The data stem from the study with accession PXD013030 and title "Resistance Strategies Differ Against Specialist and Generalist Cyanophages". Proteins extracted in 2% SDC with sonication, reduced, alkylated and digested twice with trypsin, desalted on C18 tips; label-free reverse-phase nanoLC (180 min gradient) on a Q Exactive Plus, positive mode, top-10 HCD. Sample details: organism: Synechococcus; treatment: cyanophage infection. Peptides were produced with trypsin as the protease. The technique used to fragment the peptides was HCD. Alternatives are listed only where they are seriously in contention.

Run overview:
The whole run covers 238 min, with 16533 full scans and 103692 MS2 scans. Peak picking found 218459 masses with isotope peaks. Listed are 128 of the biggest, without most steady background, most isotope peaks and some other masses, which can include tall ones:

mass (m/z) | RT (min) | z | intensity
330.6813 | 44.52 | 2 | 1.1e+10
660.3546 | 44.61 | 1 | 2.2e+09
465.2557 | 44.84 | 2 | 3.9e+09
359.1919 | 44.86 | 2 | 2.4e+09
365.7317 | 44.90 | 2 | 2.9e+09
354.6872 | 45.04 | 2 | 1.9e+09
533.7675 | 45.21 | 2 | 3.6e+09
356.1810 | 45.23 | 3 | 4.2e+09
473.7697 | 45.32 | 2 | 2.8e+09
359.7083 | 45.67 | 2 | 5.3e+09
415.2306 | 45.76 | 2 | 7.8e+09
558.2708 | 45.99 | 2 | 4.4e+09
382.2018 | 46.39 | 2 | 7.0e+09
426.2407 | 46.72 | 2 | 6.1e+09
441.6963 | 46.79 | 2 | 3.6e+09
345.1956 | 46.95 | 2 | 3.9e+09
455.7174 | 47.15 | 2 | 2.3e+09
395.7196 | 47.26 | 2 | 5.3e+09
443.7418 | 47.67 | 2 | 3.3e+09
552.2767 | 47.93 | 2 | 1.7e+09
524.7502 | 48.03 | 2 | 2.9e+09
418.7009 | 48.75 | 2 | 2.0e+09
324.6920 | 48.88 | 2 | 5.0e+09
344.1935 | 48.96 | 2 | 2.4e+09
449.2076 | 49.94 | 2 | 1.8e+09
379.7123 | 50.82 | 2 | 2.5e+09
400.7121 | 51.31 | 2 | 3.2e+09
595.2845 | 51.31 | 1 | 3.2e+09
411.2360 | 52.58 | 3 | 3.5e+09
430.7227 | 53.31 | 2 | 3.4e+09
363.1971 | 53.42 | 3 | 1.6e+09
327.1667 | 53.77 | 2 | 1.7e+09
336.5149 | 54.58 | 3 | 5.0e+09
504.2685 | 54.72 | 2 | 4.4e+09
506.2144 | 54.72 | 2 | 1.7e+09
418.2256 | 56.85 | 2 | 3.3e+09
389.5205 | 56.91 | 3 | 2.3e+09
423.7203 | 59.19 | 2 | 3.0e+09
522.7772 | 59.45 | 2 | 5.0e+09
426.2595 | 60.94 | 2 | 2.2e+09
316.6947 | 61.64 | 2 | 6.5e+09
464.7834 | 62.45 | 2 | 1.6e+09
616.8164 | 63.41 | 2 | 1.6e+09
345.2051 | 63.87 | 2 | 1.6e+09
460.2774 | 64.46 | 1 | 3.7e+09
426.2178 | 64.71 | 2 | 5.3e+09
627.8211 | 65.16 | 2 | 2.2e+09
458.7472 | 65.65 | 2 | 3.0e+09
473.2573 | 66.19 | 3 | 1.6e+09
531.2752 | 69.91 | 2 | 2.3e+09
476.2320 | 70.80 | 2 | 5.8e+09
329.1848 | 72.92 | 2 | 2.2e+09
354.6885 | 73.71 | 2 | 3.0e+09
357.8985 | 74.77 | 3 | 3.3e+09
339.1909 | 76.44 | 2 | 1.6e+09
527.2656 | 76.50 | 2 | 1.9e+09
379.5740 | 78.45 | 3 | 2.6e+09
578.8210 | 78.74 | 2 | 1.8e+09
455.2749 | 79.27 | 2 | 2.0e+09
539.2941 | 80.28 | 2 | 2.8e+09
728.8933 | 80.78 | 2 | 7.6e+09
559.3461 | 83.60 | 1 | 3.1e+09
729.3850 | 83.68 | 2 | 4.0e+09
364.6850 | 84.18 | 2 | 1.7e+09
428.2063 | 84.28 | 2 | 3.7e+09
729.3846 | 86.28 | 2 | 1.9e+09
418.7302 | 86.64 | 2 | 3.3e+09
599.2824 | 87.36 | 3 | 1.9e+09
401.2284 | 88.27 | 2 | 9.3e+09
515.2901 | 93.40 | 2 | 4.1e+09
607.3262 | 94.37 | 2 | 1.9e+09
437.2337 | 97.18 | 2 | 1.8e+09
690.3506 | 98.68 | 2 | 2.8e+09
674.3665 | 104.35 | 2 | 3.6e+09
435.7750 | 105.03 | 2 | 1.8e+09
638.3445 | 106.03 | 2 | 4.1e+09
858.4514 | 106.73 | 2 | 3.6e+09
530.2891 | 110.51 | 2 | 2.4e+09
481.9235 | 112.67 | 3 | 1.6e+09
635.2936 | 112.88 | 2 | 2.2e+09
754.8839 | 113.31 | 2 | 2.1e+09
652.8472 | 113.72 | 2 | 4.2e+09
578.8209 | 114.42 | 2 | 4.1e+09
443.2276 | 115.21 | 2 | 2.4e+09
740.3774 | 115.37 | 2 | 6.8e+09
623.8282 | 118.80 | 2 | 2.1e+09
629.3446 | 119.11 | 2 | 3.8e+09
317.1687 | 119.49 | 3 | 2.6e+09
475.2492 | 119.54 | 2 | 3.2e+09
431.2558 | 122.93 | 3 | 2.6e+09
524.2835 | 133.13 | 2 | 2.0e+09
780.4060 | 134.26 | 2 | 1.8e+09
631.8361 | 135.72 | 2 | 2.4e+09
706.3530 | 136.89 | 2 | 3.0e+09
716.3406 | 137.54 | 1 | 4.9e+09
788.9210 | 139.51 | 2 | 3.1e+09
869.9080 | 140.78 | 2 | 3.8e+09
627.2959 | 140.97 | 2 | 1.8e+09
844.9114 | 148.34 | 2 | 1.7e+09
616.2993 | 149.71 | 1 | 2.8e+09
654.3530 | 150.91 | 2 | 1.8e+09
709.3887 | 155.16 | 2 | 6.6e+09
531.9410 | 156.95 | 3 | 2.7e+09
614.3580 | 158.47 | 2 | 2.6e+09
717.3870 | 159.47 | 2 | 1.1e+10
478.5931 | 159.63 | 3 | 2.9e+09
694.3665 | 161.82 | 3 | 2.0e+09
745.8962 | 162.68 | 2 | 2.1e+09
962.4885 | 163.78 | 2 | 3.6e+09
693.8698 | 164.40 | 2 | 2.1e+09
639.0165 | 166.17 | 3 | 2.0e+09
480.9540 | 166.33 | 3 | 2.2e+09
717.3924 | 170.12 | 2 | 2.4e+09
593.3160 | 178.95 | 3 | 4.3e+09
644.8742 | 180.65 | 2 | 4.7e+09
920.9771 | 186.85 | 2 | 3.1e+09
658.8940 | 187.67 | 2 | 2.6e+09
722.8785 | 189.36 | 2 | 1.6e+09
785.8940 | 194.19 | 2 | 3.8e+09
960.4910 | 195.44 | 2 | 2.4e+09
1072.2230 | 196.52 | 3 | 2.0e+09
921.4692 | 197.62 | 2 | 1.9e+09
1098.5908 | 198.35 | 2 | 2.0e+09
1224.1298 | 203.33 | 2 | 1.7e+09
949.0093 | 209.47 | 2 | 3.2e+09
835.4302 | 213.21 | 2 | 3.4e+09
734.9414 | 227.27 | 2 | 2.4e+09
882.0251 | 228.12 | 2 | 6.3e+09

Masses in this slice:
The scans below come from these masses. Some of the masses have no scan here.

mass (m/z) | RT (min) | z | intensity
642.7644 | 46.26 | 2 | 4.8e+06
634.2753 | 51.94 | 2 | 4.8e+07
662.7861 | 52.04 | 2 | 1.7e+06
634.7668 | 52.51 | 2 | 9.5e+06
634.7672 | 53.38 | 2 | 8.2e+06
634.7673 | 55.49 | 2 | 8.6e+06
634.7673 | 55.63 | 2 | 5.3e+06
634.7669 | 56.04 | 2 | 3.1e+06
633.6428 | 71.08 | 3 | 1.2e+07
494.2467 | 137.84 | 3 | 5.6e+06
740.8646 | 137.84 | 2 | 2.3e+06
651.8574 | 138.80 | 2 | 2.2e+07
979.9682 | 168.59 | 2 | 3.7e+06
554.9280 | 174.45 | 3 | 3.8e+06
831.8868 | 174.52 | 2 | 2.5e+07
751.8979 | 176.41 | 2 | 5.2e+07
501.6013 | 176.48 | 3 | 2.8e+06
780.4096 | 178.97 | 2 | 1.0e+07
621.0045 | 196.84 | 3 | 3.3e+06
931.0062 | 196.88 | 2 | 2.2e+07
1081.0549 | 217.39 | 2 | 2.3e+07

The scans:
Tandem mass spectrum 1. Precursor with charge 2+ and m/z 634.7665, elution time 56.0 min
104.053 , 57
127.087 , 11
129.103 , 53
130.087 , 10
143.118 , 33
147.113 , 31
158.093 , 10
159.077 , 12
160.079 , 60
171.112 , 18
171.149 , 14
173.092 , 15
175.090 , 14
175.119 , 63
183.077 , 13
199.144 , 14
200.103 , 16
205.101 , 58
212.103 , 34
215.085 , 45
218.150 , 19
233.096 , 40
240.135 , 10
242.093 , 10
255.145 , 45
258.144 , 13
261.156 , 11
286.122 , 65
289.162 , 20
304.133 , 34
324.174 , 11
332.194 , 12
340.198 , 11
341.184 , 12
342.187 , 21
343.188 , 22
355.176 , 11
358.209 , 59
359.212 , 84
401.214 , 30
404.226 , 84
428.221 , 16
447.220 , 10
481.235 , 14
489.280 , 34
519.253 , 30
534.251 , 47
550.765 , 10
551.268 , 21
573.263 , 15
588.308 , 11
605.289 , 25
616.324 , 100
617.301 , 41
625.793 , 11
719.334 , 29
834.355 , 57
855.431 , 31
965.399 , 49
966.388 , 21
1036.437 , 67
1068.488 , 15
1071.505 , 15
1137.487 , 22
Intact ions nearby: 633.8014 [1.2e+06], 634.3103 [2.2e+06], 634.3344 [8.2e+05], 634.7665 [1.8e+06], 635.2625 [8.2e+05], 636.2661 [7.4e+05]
Candidate peptides:
  MTAMN[Deamidated]NASDNAK, 95%
Marked peaks: 104.05 (immonium M), 129.10 (y1-H2O), 130.09 (y1-NH3), 147.11 (y1), 205.10 (a2), 215.09 (b2-H2O), 218.15 (y2), 233.10 (b2), 286.12 (b3-H2O), 304.13 (b3), 332.19 (y3), 447.22 (y4), 534.25 (y5), 605.29 (y6), 719.33 (y7), 834.36 (y8), 965.40 (y9), 1036.44 (y10), 1137.49 (y11)

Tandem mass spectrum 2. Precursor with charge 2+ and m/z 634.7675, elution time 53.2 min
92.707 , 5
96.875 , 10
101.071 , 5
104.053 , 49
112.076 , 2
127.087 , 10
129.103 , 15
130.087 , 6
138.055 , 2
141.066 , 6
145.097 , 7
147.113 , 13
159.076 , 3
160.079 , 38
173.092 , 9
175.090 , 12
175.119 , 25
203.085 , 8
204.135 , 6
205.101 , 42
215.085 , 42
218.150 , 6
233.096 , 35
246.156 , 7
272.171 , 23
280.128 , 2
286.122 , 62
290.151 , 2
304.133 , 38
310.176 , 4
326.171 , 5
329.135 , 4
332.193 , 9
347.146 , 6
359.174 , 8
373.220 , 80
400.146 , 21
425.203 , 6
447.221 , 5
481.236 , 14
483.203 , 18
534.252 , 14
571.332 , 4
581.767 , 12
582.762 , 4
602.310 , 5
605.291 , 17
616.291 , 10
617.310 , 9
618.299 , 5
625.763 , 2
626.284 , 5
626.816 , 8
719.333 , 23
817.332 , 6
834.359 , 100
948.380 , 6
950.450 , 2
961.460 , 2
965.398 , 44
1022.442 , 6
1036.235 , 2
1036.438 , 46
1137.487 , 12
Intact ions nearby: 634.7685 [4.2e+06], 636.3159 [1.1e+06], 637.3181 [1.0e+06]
The same precursor as scan 1, but 3 min earlier. The peaks in common include scan 1's y4, y5, y6, y7, y8, y9, y10 and y11.
Candidate peptides:
  MTAMN[Deamidated]NASDNAK, 95%
Marked peaks: 104.05 (immonium M), 129.10 (y1-H2O), 130.09 (y1-NH3), 141.07 (int AS-H2O), 145.10 (int TA-CO), 147.11 (y1), 159.08 (int AS), 173.09 (int TA), 175.09 (int AM-CO), 203.09 (int AM), 205.10 (a2), 215.09 (b2-H2O), 218.15 (y2), 233.10 (b2), 286.12 (b3-H2O), 304.13 (b3), 332.19 (y3), 447.22 (y4), 483.20 (y9^2), 534.25 (y5), 605.29 (y6), 625.76 (parent-H2O^2), 719.33 (y7), 817.33 (y8-NH3), 834.36 (y8), 948.38 (y9-NH3), 965.40 (y9), 1036.44 (y10), 1137.49 (y11)

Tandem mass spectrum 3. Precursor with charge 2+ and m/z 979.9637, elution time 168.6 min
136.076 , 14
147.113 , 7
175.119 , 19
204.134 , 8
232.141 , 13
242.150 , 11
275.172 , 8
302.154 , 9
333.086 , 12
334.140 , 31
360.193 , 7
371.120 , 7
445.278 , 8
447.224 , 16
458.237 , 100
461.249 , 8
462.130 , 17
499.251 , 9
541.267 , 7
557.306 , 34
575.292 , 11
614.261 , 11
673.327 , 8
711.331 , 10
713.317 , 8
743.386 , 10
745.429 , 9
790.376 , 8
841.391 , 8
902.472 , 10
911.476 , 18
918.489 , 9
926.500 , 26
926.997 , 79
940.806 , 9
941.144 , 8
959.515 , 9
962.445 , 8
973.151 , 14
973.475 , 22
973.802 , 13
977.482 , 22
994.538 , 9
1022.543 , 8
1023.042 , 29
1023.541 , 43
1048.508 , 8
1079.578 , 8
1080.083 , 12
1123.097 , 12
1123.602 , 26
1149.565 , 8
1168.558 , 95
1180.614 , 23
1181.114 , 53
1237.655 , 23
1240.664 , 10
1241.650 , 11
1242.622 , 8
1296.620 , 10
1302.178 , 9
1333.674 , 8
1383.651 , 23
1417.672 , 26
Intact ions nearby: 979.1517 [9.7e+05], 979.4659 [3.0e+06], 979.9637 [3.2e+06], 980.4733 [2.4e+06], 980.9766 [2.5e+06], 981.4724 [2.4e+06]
Candidate peptides:
  ADFLQSQPC[Carbamidomethyl]PAWVPEGR selected as M+1, 99%
Marked peaks: 175.12 (y1), 232.14 (y2), 334.14 (b3), 447.22 (b4), 458.24 (y4), 557.31 (y5), 711.33 (int PC[Carbamidomethyl]PAWV), 743.39 (y6), 790.38 (b7), 911.48 (y8), 1168.56 (y10), 1296.62 (y11), 1383.65 (y12)

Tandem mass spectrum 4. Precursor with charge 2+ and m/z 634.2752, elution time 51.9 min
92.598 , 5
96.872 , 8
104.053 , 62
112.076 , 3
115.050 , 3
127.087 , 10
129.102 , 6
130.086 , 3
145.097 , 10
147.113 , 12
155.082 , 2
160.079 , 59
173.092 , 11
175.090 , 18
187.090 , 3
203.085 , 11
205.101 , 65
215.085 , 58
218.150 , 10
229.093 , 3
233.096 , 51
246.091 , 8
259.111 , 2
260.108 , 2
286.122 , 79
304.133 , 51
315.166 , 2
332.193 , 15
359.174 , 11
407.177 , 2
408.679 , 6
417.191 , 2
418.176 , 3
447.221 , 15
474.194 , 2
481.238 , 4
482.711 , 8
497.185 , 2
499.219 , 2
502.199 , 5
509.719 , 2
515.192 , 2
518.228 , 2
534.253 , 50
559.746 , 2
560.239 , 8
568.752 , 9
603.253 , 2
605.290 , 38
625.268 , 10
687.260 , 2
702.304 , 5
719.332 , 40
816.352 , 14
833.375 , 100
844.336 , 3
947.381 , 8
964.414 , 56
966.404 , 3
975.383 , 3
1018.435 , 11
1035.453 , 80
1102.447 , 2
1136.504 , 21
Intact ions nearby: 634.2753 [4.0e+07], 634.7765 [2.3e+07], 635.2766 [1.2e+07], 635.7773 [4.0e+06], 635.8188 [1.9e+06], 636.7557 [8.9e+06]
Compared with scan 1, the neutral mass is about 0.98 Da lighter. The peaks in common include that scan's b3, y1, y2, y3, y4, y5, y6 and y7. Moved by the same mass: scan 1's y8 to 833.38, y9 to 964.41, y10 to 1035.45, y11 to 1136.50.
Candidate peptides:
  MTAMNNASDNAK, 99%
Marked peaks: 104.05 (immonium M), 129.10 (y1-H2O), 130.09 (y1-NH3), 145.10 (int TA-CO), 147.11 (y1), 155.08 (int TA-H2O), 173.09 (int TA), 175.09 (int AM-CO), 203.09 (int AM), 205.10 (a2), 215.09 (b2-H2O), 218.15 (y2), 229.09 (int NN), 233.10 (b2), 246.09 (int MN), 286.12 (b3-H2O), 304.13 (b3), 315.17 (y3-NH3), 332.19 (y3), 408.68 (y8-NH3^2), 417.19 (y8^2), 418.18 (int TAMN), 447.22 (y4), 474.19 (y9-NH3^2), 482.71 (y9^2), 509.72 (y10-NH3^2), 518.23 (y10^2), 534.25 (y5), 559.75 (y11-H2O^2), 560.24 (y11-NH3^2), 568.75 (y11^2), 605.29 (y6), 625.27 (parent-H2O^2), 702.30 (y7-NH3), 719.33 (y7), 816.35 (y8-NH3), 833.38 (y8), 947.38 (y9-NH3), 964.41 (y9), 1018.44 (y10-NH3), 1035.45 (y10), 1136.50 (y11)

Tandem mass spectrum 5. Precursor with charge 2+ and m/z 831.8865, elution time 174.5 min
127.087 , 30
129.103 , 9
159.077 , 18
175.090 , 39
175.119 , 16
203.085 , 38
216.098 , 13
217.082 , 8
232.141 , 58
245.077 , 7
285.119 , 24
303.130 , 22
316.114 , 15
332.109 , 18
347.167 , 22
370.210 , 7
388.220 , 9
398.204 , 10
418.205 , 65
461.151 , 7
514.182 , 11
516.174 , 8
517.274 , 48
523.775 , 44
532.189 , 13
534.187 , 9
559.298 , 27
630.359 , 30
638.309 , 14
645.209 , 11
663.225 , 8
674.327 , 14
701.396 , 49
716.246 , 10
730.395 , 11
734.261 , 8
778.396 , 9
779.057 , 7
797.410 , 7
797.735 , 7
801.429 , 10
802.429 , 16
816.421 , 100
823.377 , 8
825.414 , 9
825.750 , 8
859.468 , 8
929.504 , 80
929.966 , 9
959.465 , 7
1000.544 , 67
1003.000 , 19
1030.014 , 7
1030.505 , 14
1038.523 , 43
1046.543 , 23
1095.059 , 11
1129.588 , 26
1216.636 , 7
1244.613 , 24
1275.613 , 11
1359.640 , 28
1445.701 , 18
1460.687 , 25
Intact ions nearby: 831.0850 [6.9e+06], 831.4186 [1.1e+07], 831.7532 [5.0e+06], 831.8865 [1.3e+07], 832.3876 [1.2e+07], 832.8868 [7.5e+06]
Candidate peptides:
  AMTDDEALDALVADGR, 99%
Marked peaks: 175.09 (a2), 175.12 (y1), 203.09 (b2), 217.08 (int TD), 232.14 (y2), 245.08 (int DE), 316.11 (int DEA), 332.11 (int TDD), 347.17 (y3), 418.21 (y4), 461.15 (int TDDE), 516.17 (b5-H2O), 517.27 (y5), 534.19 (b5), 630.36 (y6), 663.23 (b6), 701.40 (y7), 734.26 (b7), 816.42 (y8), 823.38 (parent-NH3^2), 929.50 (y9), 1000.54 (y10), 1129.59 (y11), 1244.61 (y12), 1359.64 (y13), 1460.69 (y14)

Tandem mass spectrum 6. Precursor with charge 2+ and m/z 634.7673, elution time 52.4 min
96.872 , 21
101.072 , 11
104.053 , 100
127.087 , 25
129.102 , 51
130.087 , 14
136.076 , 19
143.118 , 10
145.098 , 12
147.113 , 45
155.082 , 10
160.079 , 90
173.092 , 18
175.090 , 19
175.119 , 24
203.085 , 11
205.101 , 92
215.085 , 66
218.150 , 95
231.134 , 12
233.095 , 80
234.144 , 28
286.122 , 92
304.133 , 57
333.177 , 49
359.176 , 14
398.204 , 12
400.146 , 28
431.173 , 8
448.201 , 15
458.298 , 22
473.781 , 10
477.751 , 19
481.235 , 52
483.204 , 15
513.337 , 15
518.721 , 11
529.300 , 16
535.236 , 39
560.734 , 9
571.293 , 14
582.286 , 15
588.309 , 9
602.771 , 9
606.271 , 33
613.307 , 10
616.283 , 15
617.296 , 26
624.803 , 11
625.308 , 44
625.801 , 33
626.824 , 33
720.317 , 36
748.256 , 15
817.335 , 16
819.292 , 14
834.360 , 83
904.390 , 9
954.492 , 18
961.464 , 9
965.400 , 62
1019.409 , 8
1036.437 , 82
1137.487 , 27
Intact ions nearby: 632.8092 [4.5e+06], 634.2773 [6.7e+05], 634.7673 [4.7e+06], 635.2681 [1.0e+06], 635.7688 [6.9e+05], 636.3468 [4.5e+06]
Same precursor as scan 2. A modification may sit on another residue here, which would move the fragments between the two sites. Recurring here: scan 2's b3, y1, y2, y8, y9, y9^2, y10 and y11.
Candidate peptides:
  MTAMNNASDN[Deamidated]AK, 99%
Marked peaks: 104.05 (immonium M), 129.10 (y1-H2O), 130.09 (y1-NH3), 145.10 (int TA-CO), 147.11 (y1), 155.08 (int TA-H2O), 173.09 (int TA), 175.09 (int AM-CO), 203.09 (int AM), 205.10 (a2), 215.09 (b2-H2O), 218.15 (y2), 233.10 (b2), 286.12 (b3-H2O), 304.13 (b3), 333.18 (y3), 431.17 (y4-NH3), 448.20 (y4), 483.20 (y9^2), 518.72 (y10^2), 535.24 (y5), 560.73 (y11-NH3^2), 606.27 (y6), 720.32 (y7), 817.34 (y8-NH3), 834.36 (y8), 965.40 (y9), 1019.41 (y10-NH3), 1036.44 (y10), 1137.49 (y11)

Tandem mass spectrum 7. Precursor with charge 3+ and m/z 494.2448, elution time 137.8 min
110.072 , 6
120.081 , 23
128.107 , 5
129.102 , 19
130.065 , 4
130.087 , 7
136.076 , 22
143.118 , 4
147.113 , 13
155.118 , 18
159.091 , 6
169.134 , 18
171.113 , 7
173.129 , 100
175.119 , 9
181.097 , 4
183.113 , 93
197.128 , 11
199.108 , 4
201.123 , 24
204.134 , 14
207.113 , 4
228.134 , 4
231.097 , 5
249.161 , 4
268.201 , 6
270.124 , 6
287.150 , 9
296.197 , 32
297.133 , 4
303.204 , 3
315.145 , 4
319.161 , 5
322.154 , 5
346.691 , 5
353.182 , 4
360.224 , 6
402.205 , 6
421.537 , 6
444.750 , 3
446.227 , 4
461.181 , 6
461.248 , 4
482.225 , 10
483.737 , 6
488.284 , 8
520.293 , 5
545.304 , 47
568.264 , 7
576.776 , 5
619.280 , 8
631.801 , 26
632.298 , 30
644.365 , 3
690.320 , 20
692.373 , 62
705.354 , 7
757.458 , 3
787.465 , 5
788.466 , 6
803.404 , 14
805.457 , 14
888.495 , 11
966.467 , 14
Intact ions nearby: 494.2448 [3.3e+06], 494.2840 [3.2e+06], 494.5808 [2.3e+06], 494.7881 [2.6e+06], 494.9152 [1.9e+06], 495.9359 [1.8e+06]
Candidate peptides:
  TVQWYIAHYGDK, 99%
Marked peaks: 110.07 (immonium H), 129.10 (y1-H2O), 130.09 (y1-NH3), 136.08 (immonium Y), 147.11 (y1), 159.09 (immonium W), 173.13 (a2), 183.11 (b2-H2O), 201.12 (b2), 228.13 (int VQ), 287.15 (int QW-CO), 315.15 (int QW), 319.16 (y3), 402.21 (y7^2), 482.23 (y4), 483.74 (y8^2), 568.26 (y9-NH3^2), 576.78 (y9^2), 619.28 (y5), 631.80 (y10-H2O^2), 632.30 (y10-NH3^2), 690.32 (y6), 803.40 (y7), 966.47 (y8)

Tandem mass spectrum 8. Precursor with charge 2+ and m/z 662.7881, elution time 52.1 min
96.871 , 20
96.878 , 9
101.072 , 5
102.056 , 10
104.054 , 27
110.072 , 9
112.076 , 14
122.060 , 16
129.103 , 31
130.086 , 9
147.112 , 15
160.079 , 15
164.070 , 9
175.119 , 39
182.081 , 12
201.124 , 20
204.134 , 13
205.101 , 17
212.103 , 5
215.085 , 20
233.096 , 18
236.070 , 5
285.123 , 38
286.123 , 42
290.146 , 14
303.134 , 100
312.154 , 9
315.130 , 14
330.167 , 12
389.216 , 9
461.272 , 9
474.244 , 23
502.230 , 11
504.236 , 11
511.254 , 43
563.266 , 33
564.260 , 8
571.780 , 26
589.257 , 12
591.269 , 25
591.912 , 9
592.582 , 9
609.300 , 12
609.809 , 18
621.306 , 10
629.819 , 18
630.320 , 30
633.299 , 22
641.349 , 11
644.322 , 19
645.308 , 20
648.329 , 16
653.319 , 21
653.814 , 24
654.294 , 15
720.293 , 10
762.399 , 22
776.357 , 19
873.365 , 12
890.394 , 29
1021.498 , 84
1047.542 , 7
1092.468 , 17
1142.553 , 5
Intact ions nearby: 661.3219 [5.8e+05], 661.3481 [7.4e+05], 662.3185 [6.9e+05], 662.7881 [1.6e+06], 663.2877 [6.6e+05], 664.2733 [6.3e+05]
Candidate peptides:
  MTAMNNASD[Carbamidomethyl]NAK, 45%
  something unlisted, 55%
Marked peaks: 104.05 (immonium M), 129.10 (y1-H2O), 130.09 (y1-NH3), 147.11 (y1), 201.12 (y2-NH3), 205.10 (a2), 215.09 (b2-H2O), 233.10 (b2), 286.12 (b3-H2O), 504.24 (y4), 591.27 (y5), 776.36 (y7), 873.37 (y8-NH3), 890.39 (y8), 1092.47 (y10)

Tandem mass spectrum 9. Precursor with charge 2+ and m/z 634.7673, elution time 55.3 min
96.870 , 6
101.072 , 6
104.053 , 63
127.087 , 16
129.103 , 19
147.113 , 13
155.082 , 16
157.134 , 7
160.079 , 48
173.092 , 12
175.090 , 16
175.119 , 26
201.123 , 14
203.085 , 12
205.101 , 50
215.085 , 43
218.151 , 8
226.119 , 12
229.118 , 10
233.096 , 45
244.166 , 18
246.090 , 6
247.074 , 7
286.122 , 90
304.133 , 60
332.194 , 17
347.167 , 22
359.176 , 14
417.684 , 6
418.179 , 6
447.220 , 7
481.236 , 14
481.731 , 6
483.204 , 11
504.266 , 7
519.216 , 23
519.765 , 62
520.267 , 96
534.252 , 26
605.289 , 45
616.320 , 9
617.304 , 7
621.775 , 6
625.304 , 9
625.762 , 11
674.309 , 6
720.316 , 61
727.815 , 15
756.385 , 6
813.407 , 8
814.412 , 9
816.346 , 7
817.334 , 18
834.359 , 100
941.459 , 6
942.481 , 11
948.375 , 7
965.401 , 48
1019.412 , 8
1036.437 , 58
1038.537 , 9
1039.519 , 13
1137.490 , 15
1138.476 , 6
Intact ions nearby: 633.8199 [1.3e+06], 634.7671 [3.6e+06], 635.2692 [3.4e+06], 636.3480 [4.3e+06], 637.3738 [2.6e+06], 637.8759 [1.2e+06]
The same precursor as scan 6, but 3 min later. A modification may sit on another residue here, which would move the fragments between the two sites. The peaks in common include scan 6's y1, y2, y7, y8, y9, y9^2, y10 and y11.
Candidate peptides:
  MTAMNN[Deamidated]ASDNAK, 98%
Marked peaks: 104.05 (immonium M), 129.10 (y1-H2O), 147.11 (y1), 155.08 (int TA-H2O), 173.09 (int TA), 175.09 (int AM-CO), 201.12 (y2-NH3), 203.09 (int AM), 205.10 (a2), 215.09 (b2-H2O), 218.15 (y2), 233.10 (b2), 246.09 (int MN), 286.12 (b3-H2O), 304.13 (b3), 332.19 (y3), 417.68 (y8^2), 418.18 (int TAMN), 447.22 (y4), 483.20 (y9^2), 534.25 (y5), 605.29 (y6), 625.76 (parent-H2O^2), 720.32 (y7), 816.35 (y8-H2O), 817.33 (y8-NH3), 834.36 (y8), 948.38 (y9-NH3), 965.40 (y9), 1019.41 (y10-NH3), 1036.44 (y10), 1137.49 (y11)

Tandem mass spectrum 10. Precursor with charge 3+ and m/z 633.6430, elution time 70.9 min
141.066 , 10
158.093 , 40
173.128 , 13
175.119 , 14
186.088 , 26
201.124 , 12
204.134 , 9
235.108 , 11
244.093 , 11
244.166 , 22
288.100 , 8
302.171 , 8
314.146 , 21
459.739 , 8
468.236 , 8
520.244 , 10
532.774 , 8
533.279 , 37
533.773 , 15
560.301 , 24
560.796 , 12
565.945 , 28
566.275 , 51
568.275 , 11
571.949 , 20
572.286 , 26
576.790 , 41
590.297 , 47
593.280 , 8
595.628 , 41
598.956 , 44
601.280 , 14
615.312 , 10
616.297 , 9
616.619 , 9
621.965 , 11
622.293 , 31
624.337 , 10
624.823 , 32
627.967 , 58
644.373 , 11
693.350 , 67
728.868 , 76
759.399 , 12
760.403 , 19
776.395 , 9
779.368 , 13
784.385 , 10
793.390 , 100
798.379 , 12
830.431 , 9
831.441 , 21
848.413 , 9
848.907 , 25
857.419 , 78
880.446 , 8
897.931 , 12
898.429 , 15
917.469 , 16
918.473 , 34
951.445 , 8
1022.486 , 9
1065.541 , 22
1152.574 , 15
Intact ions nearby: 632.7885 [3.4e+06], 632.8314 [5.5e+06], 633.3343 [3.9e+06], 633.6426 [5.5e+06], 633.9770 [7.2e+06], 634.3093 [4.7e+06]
Candidate peptides:
  NAQEAHEAIRPSGESFR, 99%
Marked peaks: 158.09 (a2), 175.12 (y1), 186.09 (b2), 235.11 (int SF), 314.15 (b3), 468.24 (y8^2), 560.30 (y10^2), 571.95 (y15^3), 572.29 (y15^3 iso1), 595.63 (y16^3), 624.82 (y11^2), 627.97 (parent-NH3^3), 693.35 (y12^2), 728.87 (y13^2), 779.37 (y7), 784.39 (y14-H2O^2), 793.39 (y14^2), 848.41 (y15-H2O^2), 848.91 (y15-NH3^2), 857.42 (y15^2)

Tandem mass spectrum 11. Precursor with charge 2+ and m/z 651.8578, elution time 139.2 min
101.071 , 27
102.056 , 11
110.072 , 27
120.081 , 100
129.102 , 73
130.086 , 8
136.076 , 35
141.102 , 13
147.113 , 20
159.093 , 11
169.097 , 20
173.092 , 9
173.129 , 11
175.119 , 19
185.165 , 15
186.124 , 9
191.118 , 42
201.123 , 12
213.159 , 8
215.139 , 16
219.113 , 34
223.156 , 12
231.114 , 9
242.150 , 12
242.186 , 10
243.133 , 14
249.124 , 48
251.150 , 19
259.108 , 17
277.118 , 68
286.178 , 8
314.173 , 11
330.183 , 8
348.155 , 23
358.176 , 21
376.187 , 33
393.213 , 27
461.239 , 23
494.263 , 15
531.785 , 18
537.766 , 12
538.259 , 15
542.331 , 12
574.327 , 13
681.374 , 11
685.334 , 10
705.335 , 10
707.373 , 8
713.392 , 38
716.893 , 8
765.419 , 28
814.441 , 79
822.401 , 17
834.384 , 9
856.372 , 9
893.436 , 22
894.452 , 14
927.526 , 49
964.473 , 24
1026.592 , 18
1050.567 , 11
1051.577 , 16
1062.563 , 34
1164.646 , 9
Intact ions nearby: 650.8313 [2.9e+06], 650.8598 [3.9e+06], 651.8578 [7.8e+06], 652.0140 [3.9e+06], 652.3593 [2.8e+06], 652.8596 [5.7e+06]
Candidate peptides:
  EFVITGNGPQIK, 99%
Marked peaks: 101.07 (immonium Q), 102.06 (a1), 120.08 (immonium F), 129.10 (y1-H2O), 130.09 (y1-NH3), 147.11 (y1), 242.19 (y2-H2O), 249.12 (a2), 259.11 (b2-H2O), 277.12 (b2), 358.18 (b3-H2O), 376.19 (b3), 542.33 (y5), 713.39 (y7), 814.44 (y8), 927.53 (y9), 1026.59 (y10)

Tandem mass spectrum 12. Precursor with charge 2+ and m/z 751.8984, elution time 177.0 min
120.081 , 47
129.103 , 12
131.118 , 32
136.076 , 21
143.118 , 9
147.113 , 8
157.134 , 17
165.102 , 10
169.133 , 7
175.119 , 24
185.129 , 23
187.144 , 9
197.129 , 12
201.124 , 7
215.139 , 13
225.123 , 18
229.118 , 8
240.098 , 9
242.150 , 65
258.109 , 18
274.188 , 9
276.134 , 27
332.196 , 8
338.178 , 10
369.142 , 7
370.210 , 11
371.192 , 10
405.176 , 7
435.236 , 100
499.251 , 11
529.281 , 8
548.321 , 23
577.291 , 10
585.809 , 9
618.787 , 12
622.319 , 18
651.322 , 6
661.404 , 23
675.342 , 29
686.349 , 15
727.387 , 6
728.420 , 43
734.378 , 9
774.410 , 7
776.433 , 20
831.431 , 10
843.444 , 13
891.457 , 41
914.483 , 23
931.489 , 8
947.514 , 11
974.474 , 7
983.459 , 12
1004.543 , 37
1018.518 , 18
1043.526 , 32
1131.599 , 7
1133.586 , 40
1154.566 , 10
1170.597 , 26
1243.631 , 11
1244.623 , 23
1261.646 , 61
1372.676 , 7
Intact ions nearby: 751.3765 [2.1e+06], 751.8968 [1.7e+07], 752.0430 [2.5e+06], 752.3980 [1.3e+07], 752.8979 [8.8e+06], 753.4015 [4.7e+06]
Candidate peptides:
  LQQELDDLLPYR, 99%
Marked peaks: 136.08 (immonium Y), 175.12 (y1), 201.12 (int LD-CO), 225.12 (b2-NH3), 229.12 (int LD), 240.10 (int QE-H2O), 242.15 (b2), 258.11 (int QE), 370.21 (b3), 371.19 (int QEL), 435.24 (y3), 499.25 (b4), 548.32 (y4), 622.32 (y10-H2O^2), 661.40 (y5), 686.35 (y11-H2O^2), 776.43 (y6), 891.46 (y7), 1004.54 (y8), 1133.59 (y9), 1243.63 (y10-H2O), 1244.62 (y10-NH3), 1261.65 (y10), 1372.68 (y11-NH3)

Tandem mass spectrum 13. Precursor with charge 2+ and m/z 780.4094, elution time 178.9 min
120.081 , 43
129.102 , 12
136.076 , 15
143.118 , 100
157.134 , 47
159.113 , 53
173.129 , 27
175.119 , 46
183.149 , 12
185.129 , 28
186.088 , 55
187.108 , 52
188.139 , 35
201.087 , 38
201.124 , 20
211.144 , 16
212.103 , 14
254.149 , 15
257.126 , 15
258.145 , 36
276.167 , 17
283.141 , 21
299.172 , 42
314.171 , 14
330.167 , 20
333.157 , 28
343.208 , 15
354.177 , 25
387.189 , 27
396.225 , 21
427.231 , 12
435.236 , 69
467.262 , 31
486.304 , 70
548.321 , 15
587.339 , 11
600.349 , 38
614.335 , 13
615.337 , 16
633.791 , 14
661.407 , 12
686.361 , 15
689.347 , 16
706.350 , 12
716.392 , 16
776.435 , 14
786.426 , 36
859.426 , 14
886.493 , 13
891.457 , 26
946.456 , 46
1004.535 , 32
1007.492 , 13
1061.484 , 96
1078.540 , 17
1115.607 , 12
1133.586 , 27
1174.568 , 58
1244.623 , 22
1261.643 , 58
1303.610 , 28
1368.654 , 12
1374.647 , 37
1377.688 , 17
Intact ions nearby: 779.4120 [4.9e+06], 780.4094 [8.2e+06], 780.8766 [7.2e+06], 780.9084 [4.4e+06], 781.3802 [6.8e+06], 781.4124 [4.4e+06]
Against scan 12, this peptide measures about 57.02 Da heavier. The peaks in common include scan 12's y3, y4, y5, y6, y7, y8, y9 and y10. Shifted by that mass: that scan's b2 to 299.17, b3 to 427.23.
Candidate peptides:
  [Carbamidomethyl]-LQQELDDLLPYR, 70%
  something unlisted, 30%
Marked peaks: 136.08 (immonium Y), 143.12 (a1), 175.12 (y1), 299.17 (b2), 427.23 (b3), 435.24 (y3), 548.32 (y4), 661.41 (y5), 776.44 (y6), 891.46 (y7), 1004.54 (y8), 1133.59 (y9), 1244.62 (y10-NH3), 1261.64 (y10)

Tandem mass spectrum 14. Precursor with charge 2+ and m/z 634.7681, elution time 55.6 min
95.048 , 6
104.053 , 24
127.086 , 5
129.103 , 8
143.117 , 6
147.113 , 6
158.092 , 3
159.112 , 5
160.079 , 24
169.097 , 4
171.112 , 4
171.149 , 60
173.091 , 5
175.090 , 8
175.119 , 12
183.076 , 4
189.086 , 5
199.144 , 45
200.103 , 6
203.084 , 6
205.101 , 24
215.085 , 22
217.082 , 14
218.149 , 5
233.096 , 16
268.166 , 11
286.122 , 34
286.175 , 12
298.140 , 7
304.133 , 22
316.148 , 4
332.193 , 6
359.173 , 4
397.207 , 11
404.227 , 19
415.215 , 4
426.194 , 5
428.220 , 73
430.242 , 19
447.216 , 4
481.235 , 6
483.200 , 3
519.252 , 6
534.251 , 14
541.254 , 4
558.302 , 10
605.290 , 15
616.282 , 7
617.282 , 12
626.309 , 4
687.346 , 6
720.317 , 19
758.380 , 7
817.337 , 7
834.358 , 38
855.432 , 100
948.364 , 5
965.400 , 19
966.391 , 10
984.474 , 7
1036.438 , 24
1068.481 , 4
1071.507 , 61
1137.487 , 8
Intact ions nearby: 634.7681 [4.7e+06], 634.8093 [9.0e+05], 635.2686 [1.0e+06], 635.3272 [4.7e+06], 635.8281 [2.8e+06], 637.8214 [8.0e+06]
The same precursor as scan 2, but 2 min later. A modification may sit on another residue here, which would move the fragments between the two sites. The peaks in common include scan 2's y4, y5, y6, y8, y9, y9^2, y10 and y11.
Candidate peptides:
  MTAMNN[Deamidated]ASDNAK, 98%
Marked peaks: 104.05 (immonium M), 129.10 (y1-H2O), 147.11 (y1), 205.10 (a2), 215.09 (b2-H2O), 218.15 (y2), 233.10 (b2), 286.12 (b3-H2O), 304.13 (b3), 332.19 (y3), 447.22 (y4), 483.20 (y9^2), 534.25 (y5), 605.29 (y6), 720.32 (y7), 817.34 (y8-NH3), 834.36 (y8), 965.40 (y9), 1036.44 (y10), 1137.49 (y11)

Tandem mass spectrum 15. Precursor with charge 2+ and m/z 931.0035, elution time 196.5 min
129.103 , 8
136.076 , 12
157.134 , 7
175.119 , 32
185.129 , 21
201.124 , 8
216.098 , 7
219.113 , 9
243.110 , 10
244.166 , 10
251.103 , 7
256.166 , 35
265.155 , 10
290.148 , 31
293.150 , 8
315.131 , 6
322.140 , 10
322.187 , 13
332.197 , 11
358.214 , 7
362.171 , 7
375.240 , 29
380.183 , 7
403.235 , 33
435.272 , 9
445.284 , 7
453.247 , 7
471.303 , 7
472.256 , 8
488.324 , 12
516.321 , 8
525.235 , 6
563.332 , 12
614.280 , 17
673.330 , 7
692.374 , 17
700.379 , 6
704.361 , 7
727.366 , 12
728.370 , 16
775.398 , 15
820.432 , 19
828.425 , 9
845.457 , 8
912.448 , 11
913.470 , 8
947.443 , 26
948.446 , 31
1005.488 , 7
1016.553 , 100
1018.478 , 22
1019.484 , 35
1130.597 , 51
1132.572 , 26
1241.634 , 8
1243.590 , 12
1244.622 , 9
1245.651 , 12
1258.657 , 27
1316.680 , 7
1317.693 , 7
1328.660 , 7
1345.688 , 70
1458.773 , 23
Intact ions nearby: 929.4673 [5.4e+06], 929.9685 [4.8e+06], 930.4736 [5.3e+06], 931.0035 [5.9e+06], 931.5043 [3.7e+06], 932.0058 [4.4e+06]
Candidate peptides:
  LAAFLSQNPVQEQLFR, 99%
Marked peaks: 157.13 (a2), 175.12 (y1), 185.13 (b2), 201.12 (int LS), 216.10 (int SQ), 219.11 (int AF), 243.11 (int QN), 256.17 (b3), 290.15 (int AAF), 322.19 (y2), 332.20 (int AFL), 375.24 (a4), 403.24 (b4), 435.27 (y3), 488.32 (a5), 516.32 (b5), 563.33 (y4), 692.37 (y5), 820.43 (y6), 828.43 (b8-NH3), 845.46 (b8), 1016.55 (y8), 1130.60 (y9), 1241.63 (y10-NH3), 1258.66 (y10), 1328.66 (y11-NH3), 1345.69 (y11), 1458.77 (y12)

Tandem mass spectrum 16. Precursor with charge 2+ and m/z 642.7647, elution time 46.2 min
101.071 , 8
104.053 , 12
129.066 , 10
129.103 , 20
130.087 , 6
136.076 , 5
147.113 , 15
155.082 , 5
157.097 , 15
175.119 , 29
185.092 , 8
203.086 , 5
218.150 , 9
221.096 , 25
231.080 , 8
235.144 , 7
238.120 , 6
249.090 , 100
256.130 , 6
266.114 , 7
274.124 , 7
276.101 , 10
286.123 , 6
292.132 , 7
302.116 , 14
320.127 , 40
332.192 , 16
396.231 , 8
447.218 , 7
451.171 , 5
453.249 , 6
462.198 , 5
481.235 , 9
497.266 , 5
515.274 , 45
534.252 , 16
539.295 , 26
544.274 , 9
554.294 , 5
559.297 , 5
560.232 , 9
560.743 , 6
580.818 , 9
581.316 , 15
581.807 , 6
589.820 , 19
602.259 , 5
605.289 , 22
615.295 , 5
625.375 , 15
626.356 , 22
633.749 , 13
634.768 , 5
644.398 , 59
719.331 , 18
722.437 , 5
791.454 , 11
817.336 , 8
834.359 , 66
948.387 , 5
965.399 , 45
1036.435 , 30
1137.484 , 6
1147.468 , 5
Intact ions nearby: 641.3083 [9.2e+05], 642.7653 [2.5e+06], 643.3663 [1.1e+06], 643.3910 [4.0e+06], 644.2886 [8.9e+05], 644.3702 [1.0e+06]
Compared with scan 14, this peptide measures about 15.99 Da heavier. Shared peaks include that scan's y3, y4, y5, y6, y8, y9, y10 and y11. Moved by the same mass: that scan's b2 to 249.09, b3 to 320.13.
Candidate peptides:
  M[Oxidation]TAMN[Deamidated]NASDNAK, 90%
  M[Oxidation]TAMNN[Deamidated]ASDNAK, 5%
Too few site-determining ions to place the modification firmly.
Marked peaks for the leading candidate: 104.05 (immonium M), 129.10 (y1-H2O), 130.09 (y1-NH3), 147.11 (y1), 185.09 (b2-CH4SO), 203.09 (int AM), 218.15 (y2), 221.10 (a2), 231.08 (b2-H2O), 249.09 (b2), 256.13 (b3-CH4SO), 292.13 (a3), 302.12 (b3-H2O), 320.13 (b3), 332.19 (y3), 447.22 (y4), 451.17 (b4), 534.25 (y5), 605.29 (y6), 719.33 (y7), 817.34 (y8-NH3), 834.36 (y8), 965.40 (y9), 1036.44 (y10), 1137.48 (y11)

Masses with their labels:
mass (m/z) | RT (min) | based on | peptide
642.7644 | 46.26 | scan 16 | M[Oxidation]TAMN[Deamidated]NASDNAK (site uncertain)
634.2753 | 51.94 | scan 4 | MTAMNNASDNAK
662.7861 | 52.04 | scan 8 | MTAMNNASD[Carbamidomethyl]NAK (only a guess)
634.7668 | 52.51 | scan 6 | MTAMNNASDN[Deamidated]AK
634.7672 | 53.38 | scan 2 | MTAMN[Deamidated]NASDNAK
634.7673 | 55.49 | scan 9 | MTAMNN[Deamidated]ASDNAK
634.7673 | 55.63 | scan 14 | MTAMNN[Deamidated]ASDNAK
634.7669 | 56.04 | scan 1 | MTAMN[Deamidated]NASDNAK
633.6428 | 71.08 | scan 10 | NAQEAHEAIRPSGESFR
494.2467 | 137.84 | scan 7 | TVQWYIAHYGDK
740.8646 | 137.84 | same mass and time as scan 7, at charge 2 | TVQWYIAHYGDK
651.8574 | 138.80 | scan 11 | EFVITGNGPQIK
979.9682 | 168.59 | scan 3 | ADFLQSQPC[Carbamidomethyl]PAWVPEGR selected as M+1
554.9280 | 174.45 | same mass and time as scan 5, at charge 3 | AMTDDEALDALVADGR
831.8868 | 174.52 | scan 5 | AMTDDEALDALVADGR
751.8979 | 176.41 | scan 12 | LQQELDDLLPYR
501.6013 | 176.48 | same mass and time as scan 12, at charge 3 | LQQELDDLLPYR
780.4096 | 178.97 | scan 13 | [Carbamidomethyl]-LQQELDDLLPYR (uncertain)
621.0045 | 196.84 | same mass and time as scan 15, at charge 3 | LAAFLSQNPVQEQLFR
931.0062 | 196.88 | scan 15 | LAAFLSQNPVQEQLFR
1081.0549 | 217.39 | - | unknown